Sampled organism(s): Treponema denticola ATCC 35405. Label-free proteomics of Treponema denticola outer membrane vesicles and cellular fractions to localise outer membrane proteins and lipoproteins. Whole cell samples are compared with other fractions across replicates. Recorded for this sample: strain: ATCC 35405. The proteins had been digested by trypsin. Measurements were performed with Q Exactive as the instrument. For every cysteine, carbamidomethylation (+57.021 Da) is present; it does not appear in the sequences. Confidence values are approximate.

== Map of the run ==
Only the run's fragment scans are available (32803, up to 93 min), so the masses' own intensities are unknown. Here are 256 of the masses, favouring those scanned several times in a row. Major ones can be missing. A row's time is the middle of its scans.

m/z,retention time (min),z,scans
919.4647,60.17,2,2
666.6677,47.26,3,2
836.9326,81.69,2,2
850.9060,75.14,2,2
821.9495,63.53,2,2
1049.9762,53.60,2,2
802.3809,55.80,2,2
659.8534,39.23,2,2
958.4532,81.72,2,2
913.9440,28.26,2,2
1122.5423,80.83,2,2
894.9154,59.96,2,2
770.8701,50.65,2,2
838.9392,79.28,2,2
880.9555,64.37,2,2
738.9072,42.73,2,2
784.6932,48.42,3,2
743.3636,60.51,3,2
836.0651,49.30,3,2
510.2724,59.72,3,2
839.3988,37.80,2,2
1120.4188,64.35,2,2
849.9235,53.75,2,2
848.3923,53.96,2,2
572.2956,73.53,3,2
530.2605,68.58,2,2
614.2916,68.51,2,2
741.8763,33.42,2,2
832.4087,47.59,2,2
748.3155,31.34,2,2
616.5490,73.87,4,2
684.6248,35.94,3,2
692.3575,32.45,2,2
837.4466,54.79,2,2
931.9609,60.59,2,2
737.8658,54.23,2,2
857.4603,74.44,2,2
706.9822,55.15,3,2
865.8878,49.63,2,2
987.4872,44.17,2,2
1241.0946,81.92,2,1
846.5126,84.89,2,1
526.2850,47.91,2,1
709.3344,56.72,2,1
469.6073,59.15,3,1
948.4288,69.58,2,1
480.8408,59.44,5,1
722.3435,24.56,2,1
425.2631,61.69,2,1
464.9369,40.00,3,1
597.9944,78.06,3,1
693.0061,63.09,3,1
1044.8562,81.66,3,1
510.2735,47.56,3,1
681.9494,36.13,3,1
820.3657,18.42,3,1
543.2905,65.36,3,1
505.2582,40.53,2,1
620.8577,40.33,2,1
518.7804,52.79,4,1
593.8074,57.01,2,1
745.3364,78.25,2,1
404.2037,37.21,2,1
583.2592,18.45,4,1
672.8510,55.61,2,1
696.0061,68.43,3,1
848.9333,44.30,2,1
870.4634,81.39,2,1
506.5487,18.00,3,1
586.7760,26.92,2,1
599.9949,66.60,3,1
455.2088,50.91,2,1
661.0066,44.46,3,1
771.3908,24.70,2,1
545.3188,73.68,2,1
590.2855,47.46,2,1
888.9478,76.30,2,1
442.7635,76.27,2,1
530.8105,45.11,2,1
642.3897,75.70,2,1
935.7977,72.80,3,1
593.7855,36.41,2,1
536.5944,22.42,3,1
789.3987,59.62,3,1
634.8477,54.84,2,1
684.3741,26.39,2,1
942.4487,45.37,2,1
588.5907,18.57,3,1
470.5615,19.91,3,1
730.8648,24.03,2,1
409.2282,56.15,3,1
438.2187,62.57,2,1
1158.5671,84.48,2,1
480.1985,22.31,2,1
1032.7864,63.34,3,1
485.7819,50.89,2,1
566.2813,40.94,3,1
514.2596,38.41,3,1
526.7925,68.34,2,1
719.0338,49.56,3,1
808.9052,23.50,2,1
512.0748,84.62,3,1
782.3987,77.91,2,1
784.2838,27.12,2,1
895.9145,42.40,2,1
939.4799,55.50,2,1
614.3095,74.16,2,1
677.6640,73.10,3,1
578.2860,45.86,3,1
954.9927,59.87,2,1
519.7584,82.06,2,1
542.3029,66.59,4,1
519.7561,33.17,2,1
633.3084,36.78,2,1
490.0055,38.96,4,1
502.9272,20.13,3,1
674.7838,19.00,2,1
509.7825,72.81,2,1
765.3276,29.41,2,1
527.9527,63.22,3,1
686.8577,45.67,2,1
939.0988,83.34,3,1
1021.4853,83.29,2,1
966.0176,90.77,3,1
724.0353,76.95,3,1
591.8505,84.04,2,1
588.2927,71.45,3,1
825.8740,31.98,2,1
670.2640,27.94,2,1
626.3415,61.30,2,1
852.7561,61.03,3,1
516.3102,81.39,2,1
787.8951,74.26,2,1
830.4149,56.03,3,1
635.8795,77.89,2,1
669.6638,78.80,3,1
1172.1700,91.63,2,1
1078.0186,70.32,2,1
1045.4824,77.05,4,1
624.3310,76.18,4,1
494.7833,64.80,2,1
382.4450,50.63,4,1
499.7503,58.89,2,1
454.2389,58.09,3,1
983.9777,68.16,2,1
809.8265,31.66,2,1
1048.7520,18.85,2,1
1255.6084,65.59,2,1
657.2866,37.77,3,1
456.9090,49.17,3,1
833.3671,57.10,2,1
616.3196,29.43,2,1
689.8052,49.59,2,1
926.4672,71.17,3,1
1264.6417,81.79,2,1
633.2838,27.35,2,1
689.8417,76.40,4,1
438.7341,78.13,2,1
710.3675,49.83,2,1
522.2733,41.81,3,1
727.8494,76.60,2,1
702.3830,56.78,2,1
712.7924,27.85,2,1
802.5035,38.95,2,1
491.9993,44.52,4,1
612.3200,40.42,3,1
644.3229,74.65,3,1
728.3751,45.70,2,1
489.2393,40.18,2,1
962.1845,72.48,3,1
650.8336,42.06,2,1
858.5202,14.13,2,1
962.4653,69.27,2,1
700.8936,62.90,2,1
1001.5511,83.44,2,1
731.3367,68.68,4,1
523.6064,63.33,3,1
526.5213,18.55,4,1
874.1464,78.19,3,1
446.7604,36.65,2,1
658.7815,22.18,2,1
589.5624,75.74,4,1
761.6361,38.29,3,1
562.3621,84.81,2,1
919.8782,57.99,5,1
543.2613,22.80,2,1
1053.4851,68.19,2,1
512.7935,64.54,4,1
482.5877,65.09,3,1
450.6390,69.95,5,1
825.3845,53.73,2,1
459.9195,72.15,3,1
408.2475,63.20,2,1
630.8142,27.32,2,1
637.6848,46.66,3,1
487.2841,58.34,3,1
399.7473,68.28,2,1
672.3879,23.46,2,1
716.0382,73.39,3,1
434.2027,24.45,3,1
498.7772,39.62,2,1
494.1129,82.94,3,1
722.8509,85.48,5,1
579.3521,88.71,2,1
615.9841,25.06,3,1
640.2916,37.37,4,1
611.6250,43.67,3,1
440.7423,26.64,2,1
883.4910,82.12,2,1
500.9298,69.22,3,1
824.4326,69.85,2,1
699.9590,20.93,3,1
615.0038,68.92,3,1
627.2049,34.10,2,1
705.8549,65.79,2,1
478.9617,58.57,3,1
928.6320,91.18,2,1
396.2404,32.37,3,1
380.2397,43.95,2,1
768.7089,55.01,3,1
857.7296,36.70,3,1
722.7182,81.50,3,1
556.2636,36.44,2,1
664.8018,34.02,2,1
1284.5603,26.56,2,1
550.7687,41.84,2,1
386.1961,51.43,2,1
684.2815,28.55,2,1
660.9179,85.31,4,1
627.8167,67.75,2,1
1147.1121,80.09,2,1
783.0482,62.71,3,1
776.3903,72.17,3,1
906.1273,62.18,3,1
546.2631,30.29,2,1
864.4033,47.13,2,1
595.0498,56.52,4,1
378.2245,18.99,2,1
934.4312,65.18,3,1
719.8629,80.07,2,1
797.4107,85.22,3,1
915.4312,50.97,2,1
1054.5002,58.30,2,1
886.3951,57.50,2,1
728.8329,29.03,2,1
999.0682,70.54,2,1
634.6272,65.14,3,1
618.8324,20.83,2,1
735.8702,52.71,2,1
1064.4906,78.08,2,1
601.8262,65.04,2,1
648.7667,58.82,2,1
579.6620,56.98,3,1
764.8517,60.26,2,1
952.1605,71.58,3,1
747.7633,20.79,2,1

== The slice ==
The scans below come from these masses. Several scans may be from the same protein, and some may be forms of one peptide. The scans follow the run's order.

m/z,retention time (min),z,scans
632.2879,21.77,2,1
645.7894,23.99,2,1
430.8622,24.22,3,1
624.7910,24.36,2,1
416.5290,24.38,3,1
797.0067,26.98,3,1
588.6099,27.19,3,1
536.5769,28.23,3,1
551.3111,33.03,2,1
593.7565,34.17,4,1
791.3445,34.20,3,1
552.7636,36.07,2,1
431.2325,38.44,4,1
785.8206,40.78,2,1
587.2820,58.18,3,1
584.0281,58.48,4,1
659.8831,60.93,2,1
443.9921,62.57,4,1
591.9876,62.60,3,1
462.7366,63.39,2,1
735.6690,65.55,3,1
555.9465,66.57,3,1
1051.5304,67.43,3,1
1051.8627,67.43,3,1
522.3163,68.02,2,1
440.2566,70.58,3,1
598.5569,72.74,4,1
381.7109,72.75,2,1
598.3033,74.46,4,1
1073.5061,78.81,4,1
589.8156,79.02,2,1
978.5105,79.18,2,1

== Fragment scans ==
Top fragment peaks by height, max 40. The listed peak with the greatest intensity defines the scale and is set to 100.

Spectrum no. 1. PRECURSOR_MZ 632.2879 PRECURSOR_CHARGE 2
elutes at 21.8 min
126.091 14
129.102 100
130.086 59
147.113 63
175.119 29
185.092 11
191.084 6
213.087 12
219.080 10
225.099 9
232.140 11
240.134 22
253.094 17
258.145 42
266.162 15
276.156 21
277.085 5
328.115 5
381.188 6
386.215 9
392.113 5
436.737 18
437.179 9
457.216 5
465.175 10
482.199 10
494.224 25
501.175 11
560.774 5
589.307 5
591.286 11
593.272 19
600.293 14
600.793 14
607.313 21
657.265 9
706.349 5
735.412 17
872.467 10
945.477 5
Peaks accounted for:
- y1, 147.113
- y2, 276.156
- y4, 494.224
- y5, 607.313
- y6, 735.412
- y7, 872.467
- y7++, 436.737
- b2, 277.085
- b3, 392.113
- b5, 657.265
- y1-H2O, 129.102
- y1-NH3, 130.086
- y2-H2O, 258.145
- y5-H2O, 589.307
- b2-CH4SO, 213.087
- b3-CH4SO, 328.115
- b4-CH4SO, 465.175
- b5-CH4SO, 593.272
- b6-CH4SO, 706.349
- precursor-CH4SO++, 600.293
- int. SM-CO, 191.084
- int. SM, 219.080
- int. DH-CO, 225.099
- int. DH, 253.094
- int. HK, 266.162
- int. DHK, 381.188
- precursor-CH4SO++ iso1, 600.793
Likeliest peptide: M(+15.99)EDHKISMEK
Estimated confidence: 99%
Not ruled out: none in contention
Protein: Glycine--tRNA ligase (glyQS, Q73RR5)

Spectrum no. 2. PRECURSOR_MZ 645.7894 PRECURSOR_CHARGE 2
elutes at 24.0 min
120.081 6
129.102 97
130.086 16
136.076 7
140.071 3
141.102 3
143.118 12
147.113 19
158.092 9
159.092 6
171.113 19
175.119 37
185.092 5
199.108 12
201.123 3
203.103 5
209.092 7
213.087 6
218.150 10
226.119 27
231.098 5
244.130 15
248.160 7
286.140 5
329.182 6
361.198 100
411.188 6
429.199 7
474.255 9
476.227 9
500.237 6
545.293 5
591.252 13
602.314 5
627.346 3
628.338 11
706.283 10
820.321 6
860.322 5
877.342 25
Peaks accounted for:
- y1, 175.119
- y2, 361.198
- y3, 476.227
- y4, 591.252
- y5, 706.283
- y6, 820.321
- y7, 877.342
- b2, 171.113
- b3, 286.140
- y1-NH3, 158.092
- y7-NH3, 860.322
- a2, 143.118
- int. DK, 244.130
- W immonium, 159.092
Likeliest peptide: VADKGNDDDWR
Estimated confidence: 99%
Not ruled out: none in contention
Protein: Glycine--tRNA ligase (glyQS, Q73RR5)

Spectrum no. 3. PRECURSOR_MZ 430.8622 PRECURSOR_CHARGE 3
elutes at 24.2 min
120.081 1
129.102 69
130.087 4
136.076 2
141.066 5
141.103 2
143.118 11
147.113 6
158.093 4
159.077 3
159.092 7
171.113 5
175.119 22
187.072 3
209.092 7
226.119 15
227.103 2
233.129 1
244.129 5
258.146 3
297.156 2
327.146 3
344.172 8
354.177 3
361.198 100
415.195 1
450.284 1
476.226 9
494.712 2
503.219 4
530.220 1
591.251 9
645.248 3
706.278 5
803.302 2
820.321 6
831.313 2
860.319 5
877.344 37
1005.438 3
The same neutral mass as scan 2, at another charge and at about the same time. The peaks in common include that scan's b2, y1, y2, y3, y4, y5, y6 and y7.
Peaks accounted for:
- y1, 175.119
- y2, 361.198
- y3, 476.226
- y4, 591.251
- y5, 706.278
- y6, 820.321
- y7, 877.344
- y8, 1005.438
- y8++, 503.219
- b2, 171.113
- y1-NH3, 158.093
- y2-NH3, 344.172
- y6-NH3, 803.302
- y7-NH3, 860.319
- y8-NH3++, 494.712
- a2, 143.118
- a3, 258.146
- int. AD-CO, 159.077
- int. AD, 187.072
- int. DK, 244.129
- int. DKGN, 415.195
- W immonium, 159.092
Likeliest peptide: VADKGNDDDWR
Estimated confidence: 99%
Not ruled out: none in contention
Protein: Glycine--tRNA ligase (glyQS, Q73RR5)

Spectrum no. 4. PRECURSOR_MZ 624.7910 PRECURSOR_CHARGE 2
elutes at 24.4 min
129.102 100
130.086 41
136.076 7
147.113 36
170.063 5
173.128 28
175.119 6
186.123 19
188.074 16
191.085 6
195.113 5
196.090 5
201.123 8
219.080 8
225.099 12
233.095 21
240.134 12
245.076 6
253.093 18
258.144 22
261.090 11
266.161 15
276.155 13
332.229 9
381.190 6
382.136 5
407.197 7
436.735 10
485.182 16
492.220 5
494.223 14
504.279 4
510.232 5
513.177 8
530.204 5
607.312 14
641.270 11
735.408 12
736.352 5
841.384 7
Peaks accounted for:
- y1, 147.113
- y2, 276.155
- y3, 407.197
- y4, 494.223
- y5, 607.312
- y6, 735.408
- y7++, 436.735
- b2, 261.090
- b4, 513.177
- b5, 641.270
- b7, 841.384
- y1-H2O, 129.102
- y1-NH3, 130.086
- y2-H2O, 258.144
- b6-H2O, 736.352
- a2, 233.095
- a4, 485.182
- int. IS-CO, 173.128
- int. SM-CO, 191.085
- int. IS, 201.123
- int. SM, 219.080
- int. DH-CO, 225.099
- int. ED, 245.076
- int. DH, 253.093
- int. HK, 266.161
- int. DHK, 381.190
- int. EDH, 382.136
- int. EDHK, 510.232
Likeliest peptide: MEDHKISMEK with an M+1 precursor
Estimated confidence: 99%
Not ruled out: none in contention
Protein: Glycine--tRNA ligase (glyQS, Q73RR5)

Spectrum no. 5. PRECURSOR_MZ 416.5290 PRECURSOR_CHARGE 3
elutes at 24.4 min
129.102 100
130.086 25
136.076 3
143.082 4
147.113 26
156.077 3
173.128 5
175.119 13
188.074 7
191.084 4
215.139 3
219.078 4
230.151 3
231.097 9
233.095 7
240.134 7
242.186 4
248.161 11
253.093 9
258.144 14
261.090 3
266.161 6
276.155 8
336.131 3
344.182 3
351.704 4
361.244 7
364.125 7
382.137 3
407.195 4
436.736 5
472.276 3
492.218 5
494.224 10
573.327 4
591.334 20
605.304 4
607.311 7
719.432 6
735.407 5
Relative to scan 1, the neutral mass is about 16.00 Da lighter. Shared peaks include scan 1's y1, y2, y4, y5, y6 and y7++. Shifted by that mass: that scan's b2 to 261.090.
Peaks accounted for:
- y1, 147.113
- y2, 276.155
- y3, 407.195
- y4, 494.224
- y5, 607.311
- y6, 735.407
- y7++, 436.736
- b2, 261.090
- y1-H2O, 129.102
- y1-NH3, 130.086
- y2-H2O, 258.144
- a2, 233.095
- int. EDH-H2O, 364.125
- int. EDH, 382.137
Likeliest peptide: MEDHKISMEK
Estimated confidence: 99%
Not ruled out: none in contention
Protein: Glycine--tRNA ligase (glyQS, Q73RR5)

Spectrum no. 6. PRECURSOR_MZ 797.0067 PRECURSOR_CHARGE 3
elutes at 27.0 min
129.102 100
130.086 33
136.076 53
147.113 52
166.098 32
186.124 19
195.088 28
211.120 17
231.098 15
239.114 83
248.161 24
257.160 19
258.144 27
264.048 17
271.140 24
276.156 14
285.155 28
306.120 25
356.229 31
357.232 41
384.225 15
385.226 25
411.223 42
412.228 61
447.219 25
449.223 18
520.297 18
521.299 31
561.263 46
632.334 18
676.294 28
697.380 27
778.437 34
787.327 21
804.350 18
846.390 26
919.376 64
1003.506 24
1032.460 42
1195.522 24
Peaks accounted for:
- y1, 147.113
- y2, 276.156
- y4, 447.219
- y5, 561.263
- y6, 676.294
- y7, 804.350
- y8, 919.376
- y9, 1032.460
- y10, 1195.522
- b2, 239.114
- y1-H2O, 129.102
- y1-NH3, 130.086
- y2-H2O, 258.144
- y7-NH3, 787.327
- a2, 211.120
- int. GK, 186.124
- int. TE, 231.098
- Y immonium, 136.076
Likeliest peptide: HTEYSGKDM(+15.99)QYIDQDNGNEK with an M+1 precursor
Estimated confidence: 99%
Not ruled out: none in contention
Protein: Glycine--tRNA ligase (glyQS, Q73RR5)

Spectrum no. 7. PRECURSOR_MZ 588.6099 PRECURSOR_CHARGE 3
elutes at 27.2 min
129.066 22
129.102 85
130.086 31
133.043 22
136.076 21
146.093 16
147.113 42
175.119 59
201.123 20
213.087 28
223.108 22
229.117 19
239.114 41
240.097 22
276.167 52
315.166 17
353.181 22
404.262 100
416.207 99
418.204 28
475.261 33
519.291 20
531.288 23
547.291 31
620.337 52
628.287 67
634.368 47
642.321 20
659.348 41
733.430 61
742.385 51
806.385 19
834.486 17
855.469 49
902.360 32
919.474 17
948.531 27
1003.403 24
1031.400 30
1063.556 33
Peaks accounted for:
- y1, 147.113
- y3, 404.262
- y4, 519.291
- y5, 620.337
- b3, 416.207
- b5, 628.287
- b8, 902.360
- b9, 1031.400
- y1-H2O, 129.102
- y1-NH3, 130.086
- a9, 1003.403
- C(cam) immonium, 133.043
Likeliest peptide: RVCPDCGGELTDTRK
Estimated confidence: 99%
Not ruled out: none in contention
Protein: Glycine--tRNA ligase (glyQS, Q73RR5)
Looks chimeric with: IDNTVYRPAK [z=2] - b2 229.117, y5 634.368, y7 834.486, y8 948.531, y9 1063.556

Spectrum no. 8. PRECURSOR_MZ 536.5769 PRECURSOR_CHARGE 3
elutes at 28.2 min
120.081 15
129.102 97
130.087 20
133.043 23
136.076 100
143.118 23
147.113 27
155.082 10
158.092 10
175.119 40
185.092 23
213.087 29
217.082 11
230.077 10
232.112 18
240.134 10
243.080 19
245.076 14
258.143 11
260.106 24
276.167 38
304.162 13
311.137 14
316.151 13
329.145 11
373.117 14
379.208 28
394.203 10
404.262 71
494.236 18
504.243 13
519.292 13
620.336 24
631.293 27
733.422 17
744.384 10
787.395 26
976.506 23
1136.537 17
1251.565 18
Compared with scan 7, the neutral mass is about 156.10 Da lighter. Recurring here: that scan's y1, y3, y4 and y5. Shifted by that mass: that scan's b3 to 260.106 (b2 here).
Peaks accounted for:
- y1, 147.113
- y3, 404.262
- y4, 519.292
- y5, 620.336
- y6, 733.422
- y9, 976.506
- y10, 1136.537
- y11, 1251.565
- b2, 260.106
- y1-H2O, 129.102
- y1-NH3, 130.087
- a2, 232.112
- int. CPD, 373.117
- C(cam) immonium, 133.043
Likeliest peptide: VCPDCGGELTDTRK
Estimated confidence: 99%
Not ruled out: none in contention
Protein: Glycine--tRNA ligase (glyQS, Q73RR5)

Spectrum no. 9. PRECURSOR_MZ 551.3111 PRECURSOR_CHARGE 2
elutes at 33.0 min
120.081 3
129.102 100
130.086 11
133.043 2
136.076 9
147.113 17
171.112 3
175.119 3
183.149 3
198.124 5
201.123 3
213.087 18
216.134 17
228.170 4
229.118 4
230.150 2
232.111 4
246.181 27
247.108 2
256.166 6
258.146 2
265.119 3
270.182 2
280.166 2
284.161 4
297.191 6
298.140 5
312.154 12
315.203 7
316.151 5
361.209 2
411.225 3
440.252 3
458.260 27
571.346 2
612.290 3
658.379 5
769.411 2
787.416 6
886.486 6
Peaks accounted for:
- y1, 147.113
- y2, 246.181
- y3, 361.209
- y4, 458.260
- y5, 571.346
- y6, 658.379
- y7, 787.416
- y8, 886.486
- b2, 216.134
- b3, 315.203
- y1-H2O, 129.102
- y1-NH3, 130.086
- y2-H2O, 228.170
- y4-H2O, 440.252
- y7-H2O, 769.411
- b2-H2O, 198.124
- b3-H2O, 297.191
- int. SL, 201.123
- int. PD, 213.087
- int. VE, 229.118
- int. VES-H2O, 298.140
- int. PDV, 312.154
- int. VES, 316.151
Likeliest peptide: SKVESLPDVK
Estimated confidence: 99%
Not ruled out: none in contention
Protein: ABC transporter, permease protein, putative (TDE_1851, Q73LL1)

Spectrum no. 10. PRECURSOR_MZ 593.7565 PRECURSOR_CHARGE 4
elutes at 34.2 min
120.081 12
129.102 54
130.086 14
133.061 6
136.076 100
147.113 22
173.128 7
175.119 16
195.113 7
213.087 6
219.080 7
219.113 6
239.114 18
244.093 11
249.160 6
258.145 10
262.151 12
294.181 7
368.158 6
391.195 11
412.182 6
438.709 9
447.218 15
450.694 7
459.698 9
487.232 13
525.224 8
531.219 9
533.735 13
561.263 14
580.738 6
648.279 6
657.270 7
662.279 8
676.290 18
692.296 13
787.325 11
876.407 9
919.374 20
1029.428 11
Peaks accounted for:
- y1, 147.113
- y4, 447.218
- y5, 561.263
- y6, 676.290
- y8, 919.374
- b2, 239.114
- b3, 368.158
- b4, 531.219
- b8++, 459.698
- b9++, 525.224
- y1-H2O, 129.102
- y1-NH3, 130.086
- y2-H2O, 258.145
- y7-NH3, 787.325
- b8-H2O++, 450.694
- b10-NH3++, 580.738
- int. DQ, 244.093
- Y immonium, 136.076
Likeliest peptide: HTEYSGKDMQYIDQDNGNEK
Estimated confidence: 99%
Not ruled out: none in contention
Protein: Glycine--tRNA ligase (glyQS, Q73RR5)

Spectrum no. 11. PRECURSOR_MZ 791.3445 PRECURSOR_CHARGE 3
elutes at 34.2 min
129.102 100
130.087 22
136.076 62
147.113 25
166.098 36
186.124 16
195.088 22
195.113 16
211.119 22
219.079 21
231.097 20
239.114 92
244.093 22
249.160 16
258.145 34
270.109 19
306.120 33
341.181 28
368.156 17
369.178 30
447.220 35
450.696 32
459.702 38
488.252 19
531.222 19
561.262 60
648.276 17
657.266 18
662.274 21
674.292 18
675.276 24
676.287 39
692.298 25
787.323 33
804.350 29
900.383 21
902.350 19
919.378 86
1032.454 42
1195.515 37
Same neutral mass as scan 10, at another charge and at about the same time. Recurring here: that scan's b3, b4, b8++, y1, y4, y5, y6 and y8.
Peaks accounted for:
- y1, 147.113
- y4, 447.220
- y5, 561.262
- y6, 676.287
- y7, 804.350
- y8, 919.378
- y9, 1032.454
- y10, 1195.515
- b2, 239.114
- b3, 368.156
- b4, 531.222
- b6, 675.276
- b8++, 459.702
- y1-H2O, 129.102
- y1-NH3, 130.087
- y2-H2O, 258.145
- y7-NH3, 787.323
- y8-NH3, 902.350
- b6-H2O, 657.266
- b8-H2O, 900.383
- b8-H2O++, 450.696
- b11-NH3++, 662.274
- a2, 211.119
- int. GK, 186.124
- int. TE, 231.097
- int. DQ, 244.093
- Y immonium, 136.076
Likeliest peptide: HTEYSGKDMQYIDQDNGNEK
Estimated confidence: 99%
Not ruled out: none in contention
Protein: Glycine--tRNA ligase (glyQS, Q73RR5)

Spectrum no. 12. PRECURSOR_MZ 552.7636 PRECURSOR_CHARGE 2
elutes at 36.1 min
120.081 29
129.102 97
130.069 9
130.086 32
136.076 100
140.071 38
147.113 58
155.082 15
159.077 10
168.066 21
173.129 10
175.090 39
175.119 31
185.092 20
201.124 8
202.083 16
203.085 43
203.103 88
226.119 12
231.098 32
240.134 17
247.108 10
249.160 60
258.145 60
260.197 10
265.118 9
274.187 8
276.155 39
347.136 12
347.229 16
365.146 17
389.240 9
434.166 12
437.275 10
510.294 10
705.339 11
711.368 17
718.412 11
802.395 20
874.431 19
Peaks accounted for:
- y1, 147.113
- y2, 260.197
- y3, 347.229
- y4, 510.294
- y6, 711.368
- y7, 874.431
- b2, 231.098
- y1-H2O, 129.102
- y1-NH3, 130.086
- a2, 203.103
- int. YSN-H2O, 347.136
- int. YSN, 365.146
- Y immonium, 136.076
Likeliest peptide: TEYSNYSIK
Estimated confidence: 99%
Not ruled out: none in contention
Protein: Uncharacterized protein (TDE_1531, Q73MH7)

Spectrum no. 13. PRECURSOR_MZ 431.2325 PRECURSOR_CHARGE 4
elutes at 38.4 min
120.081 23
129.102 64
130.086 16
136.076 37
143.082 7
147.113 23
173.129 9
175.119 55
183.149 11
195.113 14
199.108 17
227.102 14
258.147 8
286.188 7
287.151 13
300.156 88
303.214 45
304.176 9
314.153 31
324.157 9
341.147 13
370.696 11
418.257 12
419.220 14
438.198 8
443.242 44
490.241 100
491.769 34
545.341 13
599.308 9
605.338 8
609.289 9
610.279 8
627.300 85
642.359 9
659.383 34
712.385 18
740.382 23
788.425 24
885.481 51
Peaks accounted for:
- y1, 175.119
- y2, 303.214
- y4, 545.341
- y5, 659.383
- y6, 788.425
- y7, 885.481
- y7++, 443.242
- y8++, 491.769
- b2, 304.176
- b4, 490.241
- b5, 627.300
- b5++, 314.153
- b6, 740.382
- b6++, 370.696
- b7++, 419.220
- y2-NH3, 286.188
- y5-NH3, 642.359
- b2-NH3, 287.151
- b5-H2O, 609.289
- b5-NH3, 610.279
- a5, 599.308
- a6, 712.385
- int. PP, 195.113
- int. PE-CO, 199.108
- int. PE, 227.102
- int. EK, 258.147
- int. PPE, 324.157
- int. PEN, 341.147
- int. PPEN, 438.198
- F immonium, 120.081
Likeliest peptide: FRADHLPPENLEKR
Estimated confidence: 99%
Not ruled out: none in contention
Protein: Glycine--tRNA ligase (glyQS, Q73RR5)

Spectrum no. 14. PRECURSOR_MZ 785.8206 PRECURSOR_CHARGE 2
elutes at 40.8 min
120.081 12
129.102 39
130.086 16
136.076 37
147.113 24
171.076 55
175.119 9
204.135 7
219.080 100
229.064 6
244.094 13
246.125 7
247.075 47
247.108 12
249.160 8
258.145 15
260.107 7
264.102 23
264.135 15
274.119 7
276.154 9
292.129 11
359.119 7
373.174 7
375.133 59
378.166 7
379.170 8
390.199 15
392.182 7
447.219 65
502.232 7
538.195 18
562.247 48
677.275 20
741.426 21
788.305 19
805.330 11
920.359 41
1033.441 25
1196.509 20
Peaks accounted for:
- y1, 147.113
- y2, 276.154
- y3, 390.199
- y4, 447.219
- y5, 562.247
- y6, 677.275
- y7, 805.330
- y8, 920.359
- y9, 1033.441
- y10, 1196.509
- b2, 247.075
- b3, 375.133
- b4, 538.195
- y1-H2O, 129.102
- y1-NH3, 130.086
- y2-H2O, 258.145
- y3-NH3, 373.174
- y7-NH3, 788.305
- b2-H2O, 229.064
- a2, 219.080
- int. DQ, 244.094
- int. MQ, 260.107
- int. QY-CO, 264.135
- int. QY, 292.129
- int. DQD, 359.119
- int. YID, 392.182
- Y immonium, 136.076
Likeliest peptide: DMQYIDQDN(+0.98)GNEK
Estimated confidence: 99%
Not ruled out: none in contention
Protein: Glycine--tRNA ligase (glyQS, Q73RR5)

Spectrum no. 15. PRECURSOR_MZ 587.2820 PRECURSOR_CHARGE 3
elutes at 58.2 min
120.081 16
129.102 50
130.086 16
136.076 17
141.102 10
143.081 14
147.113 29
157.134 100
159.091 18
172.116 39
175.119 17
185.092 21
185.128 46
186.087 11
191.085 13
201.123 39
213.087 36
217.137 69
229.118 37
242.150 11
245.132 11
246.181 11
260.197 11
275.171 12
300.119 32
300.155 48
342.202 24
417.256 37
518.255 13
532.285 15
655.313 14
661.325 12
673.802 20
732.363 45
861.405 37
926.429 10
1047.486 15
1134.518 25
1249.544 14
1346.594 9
Peaks accounted for:
- y1, 175.119
- y3, 417.256
- y4, 532.285
- y5, 661.325
- y6, 732.363
- y7, 861.405
- y8, 1047.486
- y9, 1134.518
- y10, 1249.544
- y11, 1346.594
- y11++, 673.802
- b2, 185.128
- b3, 300.155
- a2, 157.134
- int. PD-CO, 185.092
- int. LD-CO, 201.123
- int. PD, 213.087
- int. LD, 229.118
- int. PDS, 300.119
- int. LDL, 342.202
- W immonium, 159.091
Likeliest peptide: ALDLPDSWEAEDKNR with an M+1 precursor
Estimated confidence: 99%
Not ruled out: none in contention
Protein: ABC transporter, permease protein, putative (TDE_1851, Q73LL1)

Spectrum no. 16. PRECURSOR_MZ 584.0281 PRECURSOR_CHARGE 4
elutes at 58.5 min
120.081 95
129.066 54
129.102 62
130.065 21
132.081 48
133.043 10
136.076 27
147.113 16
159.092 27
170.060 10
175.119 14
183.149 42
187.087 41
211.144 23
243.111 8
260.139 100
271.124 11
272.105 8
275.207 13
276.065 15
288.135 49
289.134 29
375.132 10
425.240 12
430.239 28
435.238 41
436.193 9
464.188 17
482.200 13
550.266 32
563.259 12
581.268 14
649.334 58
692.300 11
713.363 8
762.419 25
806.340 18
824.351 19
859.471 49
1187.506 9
Peaks accounted for:
- y1, 147.113
- y2, 275.207
- y3, 435.238
- y4, 550.266
- y5, 649.334
- y6, 762.419
- y7, 859.471
- y7++, 430.239
- b2, 288.135
- y1-H2O, 129.102
- a2, 260.139
- int. PL-CO, 183.149
- int. PL, 211.144
- int. DC, 276.065
- int. CK, 289.134
- int. VDC, 375.132
- int. DPLV, 425.240
- int. PLVDCK, 713.363
- F immonium, 120.081
- C(cam) immonium, 133.043
- W immonium, 159.092
Likeliest peptide: TWEASGHVENFTDPLVDCKK
Estimated confidence: 90%
Not ruled out: none in contention
Protein: Glycine--tRNA ligase (glyQS, Q73RR5)

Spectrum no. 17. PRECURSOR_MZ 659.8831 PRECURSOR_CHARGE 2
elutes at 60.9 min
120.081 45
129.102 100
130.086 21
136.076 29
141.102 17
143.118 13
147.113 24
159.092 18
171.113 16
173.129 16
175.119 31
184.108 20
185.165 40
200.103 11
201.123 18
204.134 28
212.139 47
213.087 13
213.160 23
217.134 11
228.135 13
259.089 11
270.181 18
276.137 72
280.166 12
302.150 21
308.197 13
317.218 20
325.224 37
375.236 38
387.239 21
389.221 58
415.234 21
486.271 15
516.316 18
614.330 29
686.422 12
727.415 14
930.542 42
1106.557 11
Peaks accounted for:
- y1, 147.113
- y2, 204.134
- y3, 317.218
- y5, 516.316
- y7, 686.422
- y9, 930.542
- b2, 276.137
- b3, 389.221
- b4, 486.271
- y1-H2O, 129.102
- y1-NH3, 130.086
- b2-CH4SO, 212.139
- b3-CH4SO, 325.224
- int. PFG, 302.150
- int. IPFG, 415.234
- int. PFGIAQ, 614.330
- F immonium, 120.081
Likeliest peptide: M(+15.99)KIPFGIAQIGK
Estimated confidence: 99%
Not ruled out: none in contention
Protein: Glycine--tRNA ligase (glyQS, Q73RR5)

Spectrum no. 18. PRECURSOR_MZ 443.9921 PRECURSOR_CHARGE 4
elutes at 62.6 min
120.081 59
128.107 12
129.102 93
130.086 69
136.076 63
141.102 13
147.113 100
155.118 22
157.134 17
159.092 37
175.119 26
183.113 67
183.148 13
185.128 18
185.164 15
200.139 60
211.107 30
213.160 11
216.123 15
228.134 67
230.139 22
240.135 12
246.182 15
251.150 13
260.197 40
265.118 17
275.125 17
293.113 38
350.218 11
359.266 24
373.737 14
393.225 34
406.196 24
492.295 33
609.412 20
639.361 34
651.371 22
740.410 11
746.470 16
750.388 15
Peaks accounted for:
- y1, 147.113
- y2, 260.197
- y3, 359.266
- y5, 609.412
- y6, 746.470
- y6++, 373.737
- b2, 228.134
- y1-H2O, 129.102
- y1-NH3, 130.086
- b2-NH3, 211.107
- a2, 200.139
- int. HIV, 350.218
- W immonium, 159.092
Likeliest peptide: LNLADNEAWHHIVIK
Estimated confidence: 90%
Not ruled out: none in contention
Protein: ABC transporter, permease protein, putative (TDE_1851, Q73LL1)

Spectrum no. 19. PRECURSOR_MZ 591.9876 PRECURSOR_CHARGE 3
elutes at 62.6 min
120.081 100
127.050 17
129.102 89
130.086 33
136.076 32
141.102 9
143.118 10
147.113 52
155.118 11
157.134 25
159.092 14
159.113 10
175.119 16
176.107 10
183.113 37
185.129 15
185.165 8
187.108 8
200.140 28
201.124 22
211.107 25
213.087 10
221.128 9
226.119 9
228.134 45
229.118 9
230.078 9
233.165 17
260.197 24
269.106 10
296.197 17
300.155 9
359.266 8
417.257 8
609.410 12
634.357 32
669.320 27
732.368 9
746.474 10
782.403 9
Peaks accounted for:
- y1, 147.113
- y2, 260.197
- y3, 359.266
- y5, 609.410
- y6, 746.474
- b2, 228.134
- y1-H2O, 129.102
- y1-NH3, 130.086
- b2-NH3, 211.107
- a2, 200.140
- int. LAD, 300.155
- W immonium, 159.092
Likeliest peptide: LNLADNEAWHHIVIK with an M+1 precursor
Estimated confidence: 90%
Not ruled out: none in contention
Protein: ABC transporter, permease protein, putative (TDE_1851, Q73LL1)

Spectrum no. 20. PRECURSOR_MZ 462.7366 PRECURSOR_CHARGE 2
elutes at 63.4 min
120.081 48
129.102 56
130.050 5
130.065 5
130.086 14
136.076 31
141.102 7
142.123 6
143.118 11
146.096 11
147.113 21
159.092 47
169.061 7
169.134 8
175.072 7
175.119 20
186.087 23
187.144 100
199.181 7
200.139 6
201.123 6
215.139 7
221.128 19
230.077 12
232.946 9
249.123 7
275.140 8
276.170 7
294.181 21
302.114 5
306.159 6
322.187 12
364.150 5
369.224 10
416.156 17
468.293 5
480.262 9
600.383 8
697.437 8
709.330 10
Peaks accounted for:
- y1, 147.113
- y2, 294.181
- y3, 480.262
- y5, 709.330
- b2, 215.139
- y1-H2O, 129.102
- y1-NH3, 130.086
- y2-H2O, 276.170
- a2, 187.144
- int. ND, 230.077
- int. DW, 302.114
- int. NDW, 416.156
- F immonium, 120.081
- W immonium, 159.092
Likeliest peptide: TLNDWFK with an M+1 precursor
Estimated confidence: 95%
Not ruled out: none in contention
Protein: ABC transporter, permease protein, putative (TDE_1851, Q73LL1)

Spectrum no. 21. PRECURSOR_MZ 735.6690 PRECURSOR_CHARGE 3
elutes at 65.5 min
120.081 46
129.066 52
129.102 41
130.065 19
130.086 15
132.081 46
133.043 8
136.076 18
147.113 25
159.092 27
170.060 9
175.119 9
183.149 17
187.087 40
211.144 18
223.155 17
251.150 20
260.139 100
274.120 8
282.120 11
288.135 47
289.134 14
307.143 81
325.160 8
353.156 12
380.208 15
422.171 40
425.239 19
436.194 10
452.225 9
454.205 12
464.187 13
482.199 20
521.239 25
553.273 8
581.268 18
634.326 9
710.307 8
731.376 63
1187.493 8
Against scan 16, this peptide measures about 128.10 Da lighter. The peaks in common include scan 16's b2 and y1. Shifted by that mass: scan 16's y3 to 307.143 (y2 here), y4 to 422.171 (y3 here), y5 to 521.239 (y4 here), y6 to 634.326 (y5 here), y7 to 731.376 (y6 here).
Peaks accounted for:
- y1, 147.113
- y2, 307.143
- y3, 422.171
- y4, 521.239
- y5, 634.326
- y6, 731.376
- b2, 288.135
- y1-H2O, 129.102
- y1-NH3, 130.086
- y2-H2O, 289.134
- a2, 260.139
- int. PL-CO, 183.149
- int. PL, 211.144
- int. SGH, 282.120
- int. ASGH, 353.156
- int. DPLV, 425.239
- F immonium, 120.081
- C(cam) immonium, 133.043
- W immonium, 159.092
Likeliest peptide: TWEASGHVENFTDPLVDCK
Estimated confidence: 90%
Not ruled out: none in contention
Protein: Glycine--tRNA ligase (glyQS, Q73RR5)

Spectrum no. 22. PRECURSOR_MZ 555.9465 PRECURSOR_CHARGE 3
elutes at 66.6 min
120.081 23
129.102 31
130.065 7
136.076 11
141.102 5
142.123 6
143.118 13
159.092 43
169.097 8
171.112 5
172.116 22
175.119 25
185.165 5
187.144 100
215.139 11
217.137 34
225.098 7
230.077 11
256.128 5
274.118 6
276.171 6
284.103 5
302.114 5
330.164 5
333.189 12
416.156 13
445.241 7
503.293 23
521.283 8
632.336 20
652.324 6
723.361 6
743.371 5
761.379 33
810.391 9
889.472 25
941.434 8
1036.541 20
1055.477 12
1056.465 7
Peaks accounted for:
- y1, 175.119
- y3, 333.189
- y5, 503.293
- y6, 632.336
- y7, 761.379
- y8, 889.472
- y8++, 445.241
- y9, 1036.541
- b2, 215.139
- y7-H2O, 743.371
- a2, 187.144
- int. GI-CO, 143.118
- int. GI, 171.112
- int. ND, 230.077
- int. DW-CO, 274.118
- int. FK, 276.171
- int. DW, 302.114
- int. NDW, 416.156
- F immonium, 120.081
- W immonium, 159.092
Likeliest peptide: TLNDWFKEEGISAR
Estimated confidence: 99%
Not ruled out: none in contention
Protein: ABC transporter, permease protein, putative (TDE_1851, Q73LL1)

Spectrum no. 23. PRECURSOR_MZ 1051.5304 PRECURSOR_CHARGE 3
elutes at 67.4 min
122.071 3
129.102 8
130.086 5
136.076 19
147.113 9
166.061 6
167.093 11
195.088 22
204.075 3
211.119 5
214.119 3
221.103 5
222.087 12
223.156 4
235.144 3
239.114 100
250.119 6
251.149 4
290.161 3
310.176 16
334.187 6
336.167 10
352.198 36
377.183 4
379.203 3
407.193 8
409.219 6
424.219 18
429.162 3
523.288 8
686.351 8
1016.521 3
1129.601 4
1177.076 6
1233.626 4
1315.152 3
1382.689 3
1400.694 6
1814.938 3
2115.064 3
Peaks accounted for:
- y1, 147.113
- y2, 310.176
- y3, 424.219
- y4, 523.288
- y5, 686.351
- y12, 1382.689
- y15, 1814.938
- y25++, 1400.694
- b2, 239.114
- b3, 352.198
- b4, 409.219
- b22++, 1177.076
- b23++, 1233.626
- b24++, 1315.152
- y1-H2O, 129.102
- y1-NH3, 130.086
- y3-NH3, 407.193
- b2-H2O, 221.103
- b3-H2O, 334.187
- a2, 211.119
- int. VN, 214.119
- int. HI-CO, 223.156
- int. HI, 251.149
- int. YVN, 377.183
- int. PTDD, 429.162
- Y immonium, 136.076
Likeliest peptide: THIGPTDDNSSVIYLRPETAQGIYVNYK with an M+1 precursor
Estimated confidence: 90%
Not ruled out: none in contention
Protein: Glycine--tRNA ligase (glyQS, Q73RR5)

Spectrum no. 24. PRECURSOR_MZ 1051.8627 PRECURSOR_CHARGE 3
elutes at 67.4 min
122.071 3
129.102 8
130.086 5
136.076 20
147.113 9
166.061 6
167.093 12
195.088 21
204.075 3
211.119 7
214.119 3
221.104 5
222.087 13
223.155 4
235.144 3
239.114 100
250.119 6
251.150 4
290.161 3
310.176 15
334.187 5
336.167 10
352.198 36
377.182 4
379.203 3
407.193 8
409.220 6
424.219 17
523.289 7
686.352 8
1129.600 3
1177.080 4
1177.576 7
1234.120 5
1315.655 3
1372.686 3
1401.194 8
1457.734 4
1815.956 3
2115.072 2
Peaks accounted for:
- y1, 147.113
- y2, 310.176
- y3, 424.219
- y4, 523.289
- y5, 686.352
- y24++, 1372.686
- y25++, 1401.194
- y26++, 1457.734
- b2, 239.114
- b3, 352.198
- b4, 409.220
- b22++, 1177.576
- b23++, 1234.120
- b24++, 1315.655
- y1-H2O, 129.102
- y1-NH3, 130.086
- y3-NH3, 407.193
- b2-H2O, 221.104
- b3-H2O, 334.187
- a2, 211.119
- int. VN, 214.119
- int. HI-CO, 223.155
- int. HI, 251.150
- int. YVN, 377.182
- Y immonium, 136.076
Likeliest peptide: THIGPTDDN(+0.98)SSVIYLRPETAQGIYVNYK with an M+1 precursor
Estimated confidence: 45%
Not ruled out: THIGPTDDNSSVIYLRPETAQ(+0.98)GIYVNYK with an M+1 precursor, 35%; THIGPTDDNSSVIYLRPETAQGIYVNYK with an M+2 precursor, 5%
Protein: Glycine--tRNA ligase (glyQS, Q73RR5)

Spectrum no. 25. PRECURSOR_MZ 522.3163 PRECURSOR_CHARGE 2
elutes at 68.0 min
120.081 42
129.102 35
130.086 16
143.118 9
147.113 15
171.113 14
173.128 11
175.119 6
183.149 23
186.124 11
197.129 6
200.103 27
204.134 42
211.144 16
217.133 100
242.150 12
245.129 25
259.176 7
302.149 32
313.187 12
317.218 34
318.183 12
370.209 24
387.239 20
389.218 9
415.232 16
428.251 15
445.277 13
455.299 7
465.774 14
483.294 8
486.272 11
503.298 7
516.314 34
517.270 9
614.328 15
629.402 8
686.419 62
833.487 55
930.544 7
Relative to scan 17, this peptide measures about 275.13 Da lighter. Shared peaks include that scan's y1, y2, y3, y5, y7 and y9. Shifted by that mass: scan 17's b4 to 211.144 (b2 here).
Peaks accounted for:
- y1, 147.113
- y2, 204.134
- y3, 317.218
- y4, 445.277
- y5, 516.314
- y6, 629.402
- y7, 686.419
- y8, 833.487
- y9, 930.544
- y9++, 465.774
- b2, 211.144
- b4, 415.232
- y1-H2O, 129.102
- y1-NH3, 130.086
- y2-H2O, 186.124
- y4-NH3, 428.251
- a2, 183.149
- a4, 387.239
- int. GI-CO, 143.118
- int. GI, 171.113
- int. AQ, 200.103
- int. PF-CO, 217.133
- int. QI, 242.150
- int. PF, 245.129
- int. PFG, 302.149
- int. IAQ, 313.187
- int. FGI, 318.183
- int. GIAQ, 370.209
- int. FGIA, 389.218
- int. PFGIA, 486.272
- int. PFGIAQ, 614.328
- F immonium, 120.081
Likeliest peptide: IPFGIAQIGK
Estimated confidence: 99%
Not ruled out: none in contention
Protein: Glycine--tRNA ligase (glyQS, Q73RR5)

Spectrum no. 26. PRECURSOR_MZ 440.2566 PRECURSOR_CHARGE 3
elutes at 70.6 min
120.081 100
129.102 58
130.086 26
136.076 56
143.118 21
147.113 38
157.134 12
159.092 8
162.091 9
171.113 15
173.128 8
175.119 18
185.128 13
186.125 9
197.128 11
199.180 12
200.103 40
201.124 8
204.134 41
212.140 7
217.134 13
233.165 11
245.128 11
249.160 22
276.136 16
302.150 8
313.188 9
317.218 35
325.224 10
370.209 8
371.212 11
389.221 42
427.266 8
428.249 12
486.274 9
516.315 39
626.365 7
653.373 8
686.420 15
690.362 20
The same neutral mass as scan 17, at another charge, but 10 min later. The peaks in common include that scan's b2, b3, b4, y1, y2, y3, y5 and y7.
Peaks accounted for:
- y1, 147.113
- y2, 204.134
- y3, 317.218
- y5, 516.315
- y7, 686.420
- b2, 276.136
- b3, 389.221
- b4, 486.274
- b6, 690.362
- y1-H2O, 129.102
- y1-NH3, 130.086
- y2-H2O, 186.125
- y4-H2O, 427.266
- y4-NH3, 428.249
- b2-CH4SO, 212.140
- b3-CH4SO, 325.224
- b3-H2O, 371.212
- b6-CH4SO, 626.365
- int. GI-CO, 143.118
- int. IA-CO, 157.134
- int. GI, 171.113
- int. IA, 185.128
- int. AQ, 200.103
- int. PF-CO, 217.134
- int. PF, 245.128
- int. PFG, 302.150
- int. IAQ, 313.188
- int. GIAQ, 370.209
- F immonium, 120.081
Likeliest peptide: M(+15.99)KIPFGIAQIGK
Estimated confidence: 99%
Not ruled out: none in contention
Protein: Glycine--tRNA ligase (glyQS, Q73RR5)

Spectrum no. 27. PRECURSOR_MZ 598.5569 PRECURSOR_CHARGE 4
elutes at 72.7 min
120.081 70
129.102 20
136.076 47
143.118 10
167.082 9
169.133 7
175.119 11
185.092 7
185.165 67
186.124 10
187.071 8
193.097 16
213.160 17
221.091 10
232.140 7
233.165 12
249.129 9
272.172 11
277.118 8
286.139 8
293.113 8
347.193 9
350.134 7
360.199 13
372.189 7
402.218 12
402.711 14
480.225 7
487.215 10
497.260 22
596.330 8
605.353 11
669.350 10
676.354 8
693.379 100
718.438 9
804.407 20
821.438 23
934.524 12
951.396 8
Peaks accounted for:
- y1, 175.119
- y2, 272.172
- y5, 669.350
- y5-CH4SO, 605.353
- y6-CH4SO, 718.438
- y11-H2O++, 596.330
- b8-H2O, 951.396
Likeliest peptide: EMTQLHDNIVGLDAAILM(+15.99)HPR with an M+1 precursor
Estimated confidence: 35%
Not ruled out: none in contention
Protein: Glycine--tRNA ligase (glyQS, Q73RR5), if the peptide is right

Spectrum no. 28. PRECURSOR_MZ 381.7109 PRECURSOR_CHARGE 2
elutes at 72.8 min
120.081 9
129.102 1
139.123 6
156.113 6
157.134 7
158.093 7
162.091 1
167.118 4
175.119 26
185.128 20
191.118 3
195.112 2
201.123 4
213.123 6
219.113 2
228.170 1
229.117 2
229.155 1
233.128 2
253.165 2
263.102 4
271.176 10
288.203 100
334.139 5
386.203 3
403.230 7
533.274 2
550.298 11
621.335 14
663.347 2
Peaks accounted for: no ion series assigned
Likeliest peptide: no peptide assigned

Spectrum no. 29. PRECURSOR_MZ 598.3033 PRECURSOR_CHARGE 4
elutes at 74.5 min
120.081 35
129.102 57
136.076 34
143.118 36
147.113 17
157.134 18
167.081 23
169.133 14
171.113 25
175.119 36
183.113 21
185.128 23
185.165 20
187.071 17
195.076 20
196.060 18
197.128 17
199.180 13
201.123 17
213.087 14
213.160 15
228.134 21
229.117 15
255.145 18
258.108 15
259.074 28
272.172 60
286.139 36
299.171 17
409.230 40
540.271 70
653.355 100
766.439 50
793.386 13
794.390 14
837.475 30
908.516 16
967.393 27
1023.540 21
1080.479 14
Peaks accounted for:
- y1, 175.119
- y2, 272.172
- y3, 409.230
- y4, 540.271
- y5, 653.355
- y6, 766.439
- y7, 837.475
- y8, 908.516
- y9, 1023.540
- y2-NH3, 255.145
- b2-CH4SO, 213.087
- b2-H2O, 259.074
- b8-H2O, 967.393
- b9-H2O, 1080.479
- int. GL-CO, 143.118
- int. AI-CO, 157.134
- int. GL, 171.113
- int. AI, 185.128
- int. IV-CO, 185.165
- int. DA, 187.071
- int. LD-CO, 201.123
- int. IV, 213.160
- int. NI, 228.134
- int. LD, 229.117
- int. DAA, 258.108
- int. GLD, 286.139
Likeliest peptide: EM(+15.99)TQLHDNIVGLDAAILMHPR
Estimated confidence: 90%
Not ruled out: none in contention
Protein: Glycine--tRNA ligase (glyQS, Q73RR5)

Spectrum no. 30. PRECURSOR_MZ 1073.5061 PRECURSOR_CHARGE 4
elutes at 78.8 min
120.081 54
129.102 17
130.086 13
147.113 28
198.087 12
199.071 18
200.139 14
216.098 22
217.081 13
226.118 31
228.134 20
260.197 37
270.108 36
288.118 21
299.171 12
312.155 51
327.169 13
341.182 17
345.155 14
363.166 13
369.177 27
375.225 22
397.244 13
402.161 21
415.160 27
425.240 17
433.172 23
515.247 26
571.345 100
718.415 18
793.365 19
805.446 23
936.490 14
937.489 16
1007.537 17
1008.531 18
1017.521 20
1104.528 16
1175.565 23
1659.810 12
Peaks accounted for: no ion series assigned
Likeliest peptide: no reliable match

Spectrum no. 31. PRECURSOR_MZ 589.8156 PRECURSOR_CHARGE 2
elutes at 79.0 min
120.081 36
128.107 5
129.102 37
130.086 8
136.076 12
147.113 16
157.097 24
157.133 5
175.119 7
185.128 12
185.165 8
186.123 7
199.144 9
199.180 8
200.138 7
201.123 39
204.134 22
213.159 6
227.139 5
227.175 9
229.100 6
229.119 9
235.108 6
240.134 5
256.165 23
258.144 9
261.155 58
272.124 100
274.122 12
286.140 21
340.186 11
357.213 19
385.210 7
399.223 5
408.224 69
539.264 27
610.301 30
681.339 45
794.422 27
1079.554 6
Peaks accounted for:
- y1, 147.113
- y2, 204.134
- y3, 261.155
- y4, 408.224
- y5, 539.264
- y6, 610.301
- y7, 681.339
- y8, 794.422
- y11, 1079.554
- b2, 157.097
- b3, 272.124
- b4, 385.210
- y1-NH3, 130.086
- y2-H2O, 186.123
- a2, 129.102
- a4, 357.213
- int. LA-CO, 157.133
- int. LA, 185.128
- int. IL-CO, 199.180
- int. DI-CO, 201.123
- int. IL, 227.175
- int. DI, 229.119
- int. LAA, 256.165
- int. AAM, 274.122
- int. GDI, 286.140
- int. GDIL, 399.223
- F immonium, 120.081
Likeliest peptide: VGDILAAMFGGK
Estimated confidence: 99%
Not ruled out: none in contention
Protein: ABC transporter, permease protein, putative (TDE_1851, Q73LL1)

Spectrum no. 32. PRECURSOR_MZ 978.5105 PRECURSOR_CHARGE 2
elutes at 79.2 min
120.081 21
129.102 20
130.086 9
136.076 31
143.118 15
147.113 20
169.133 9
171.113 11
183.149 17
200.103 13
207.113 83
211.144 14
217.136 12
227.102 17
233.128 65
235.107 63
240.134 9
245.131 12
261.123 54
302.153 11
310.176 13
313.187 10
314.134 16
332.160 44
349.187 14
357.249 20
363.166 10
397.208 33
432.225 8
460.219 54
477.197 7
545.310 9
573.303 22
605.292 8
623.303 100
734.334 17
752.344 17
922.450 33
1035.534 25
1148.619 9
Peaks accounted for:
- y1, 147.113
- y2, 310.176
- y3, 397.208
- y5, 623.303
- y6, 752.344
- y8, 922.450
- y9, 1035.534
- y10, 1148.619
- b2, 235.107
- y1-H2O, 129.102
- y1-NH3, 130.086
- y5-H2O, 605.292
- y6-H2O, 734.334
- a2, 207.113
- int. LG-CO, 143.118
- int. LG, 171.113
- int. LP-CO, 183.149
- int. AQ, 200.103
- int. LP, 211.144
- int. EP, 227.102
- int. PY-CO, 233.128
- int. PY, 261.123
- int. AQI, 313.187
- int. PES, 314.134
- int. PYA, 332.160
- int. YAQ, 363.166
- int. PYAQ, 460.219
- int. PESY, 477.197
- int. PYAQI, 573.303
- F immonium, 120.081
- Y immonium, 136.076
Likeliest peptide: SFLPYAQILGIEPESYK with an M+1 precursor
Estimated confidence: 98%
Not ruled out: none in contention
Protein: ABC transporter, permease protein, putative (TDE_1851, Q73LL1)

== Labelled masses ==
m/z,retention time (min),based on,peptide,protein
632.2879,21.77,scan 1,M(+15.99)EDHKISMEK,glyQS
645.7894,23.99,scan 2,VADKGNDDDWR,glyQS
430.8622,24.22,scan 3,VADKGNDDDWR,glyQS
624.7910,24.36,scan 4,MEDHKISMEK with an M+1 precursor,glyQS
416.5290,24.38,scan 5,MEDHKISMEK,glyQS
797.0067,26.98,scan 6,HTEYSGKDM(+15.99)QYIDQDNGNEK with an M+1 precursor,glyQS
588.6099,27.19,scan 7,RVCPDCGGELTDTRK,glyQS
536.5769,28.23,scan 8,VCPDCGGELTDTRK,glyQS
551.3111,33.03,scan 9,SKVESLPDVK,"ABC transporter, permease protein, putative (Q73LL1)"
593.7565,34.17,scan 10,HTEYSGKDMQYIDQDNGNEK,glyQS
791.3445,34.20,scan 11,HTEYSGKDMQYIDQDNGNEK,glyQS
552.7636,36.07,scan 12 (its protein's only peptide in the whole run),TEYSNYSIK,Uncharacterized protein (Q73MH7) (rests on one peptide)
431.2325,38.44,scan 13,FRADHLPPENLEKR,glyQS
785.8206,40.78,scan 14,DMQYIDQDN(+0.98)GNEK,glyQS
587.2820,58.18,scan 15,ALDLPDSWEAEDKNR with an M+1 precursor,"ABC transporter, permease protein, putative (Q73LL1)"
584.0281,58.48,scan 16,TWEASGHVENFTDPLVDCKK,glyQS
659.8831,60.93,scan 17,M(+15.99)KIPFGIAQIGK,glyQS
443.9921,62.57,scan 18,LNLADNEAWHHIVIK,"ABC transporter, permease protein, putative (Q73LL1)"
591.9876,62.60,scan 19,LNLADNEAWHHIVIK with an M+1 precursor,"ABC transporter, permease protein, putative (Q73LL1)"
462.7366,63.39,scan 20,TLNDWFK with an M+1 precursor,"ABC transporter, permease protein, putative (Q73LL1)"
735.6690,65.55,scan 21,TWEASGHVENFTDPLVDCK,glyQS
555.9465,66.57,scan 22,TLNDWFKEEGISAR,"ABC transporter, permease protein, putative (Q73LL1)"
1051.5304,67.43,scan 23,THIGPTDDNSSVIYLRPETAQGIYVNYK with an M+1 precursor,glyQS
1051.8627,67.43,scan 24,THIGPTDDN(+0.98)SSVIYLRPETAQGIYVNYK with an M+1 precursor (uncertain),glyQS
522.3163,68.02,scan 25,IPFGIAQIGK,glyQS
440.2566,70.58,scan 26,M(+15.99)KIPFGIAQIGK,glyQS
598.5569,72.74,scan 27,EMTQLHDNIVGLDAAILM(+15.99)HPR with an M+1 precursor (only a guess),"glyQS, if the peptide is right"
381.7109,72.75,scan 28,unlabelled,-
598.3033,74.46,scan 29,EM(+15.99)TQLHDNIVGLDAAILMHPR,glyQS
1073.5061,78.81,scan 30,unlabelled,-
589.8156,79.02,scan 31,VGDILAAMFGGK,"ABC transporter, permease protein, putative (Q73LL1)"
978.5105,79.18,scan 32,SFLPYAQILGIEPESYK with an M+1 precursor,"ABC transporter, permease protein, putative (Q73LL1)"

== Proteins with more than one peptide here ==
- Scans 1, 2, 3, 4, 5, 6, 7, 8, 10, 11, 13, 14, 16, 17, 21, 23, 24, 25, 26 and 29: 13 peptides of Glycine--tRNA ligase (glyQS, Q73RR5). These scans cover residues 1-10, 55-95, 100-127, 134-161, 169-180, 282-301 and 330-340 of its 451 residues. Scan 27 may belong here too.
- Scans 9, 15, 18, 19, 20, 22, 31 and 32: 7 peptides of ABC transporter, permease protein, putative (TDE_1851, Q73LL1). These scans cover residues 102-111, 125-156, 309-323, 336-349 and 451-462 of its 506 residues.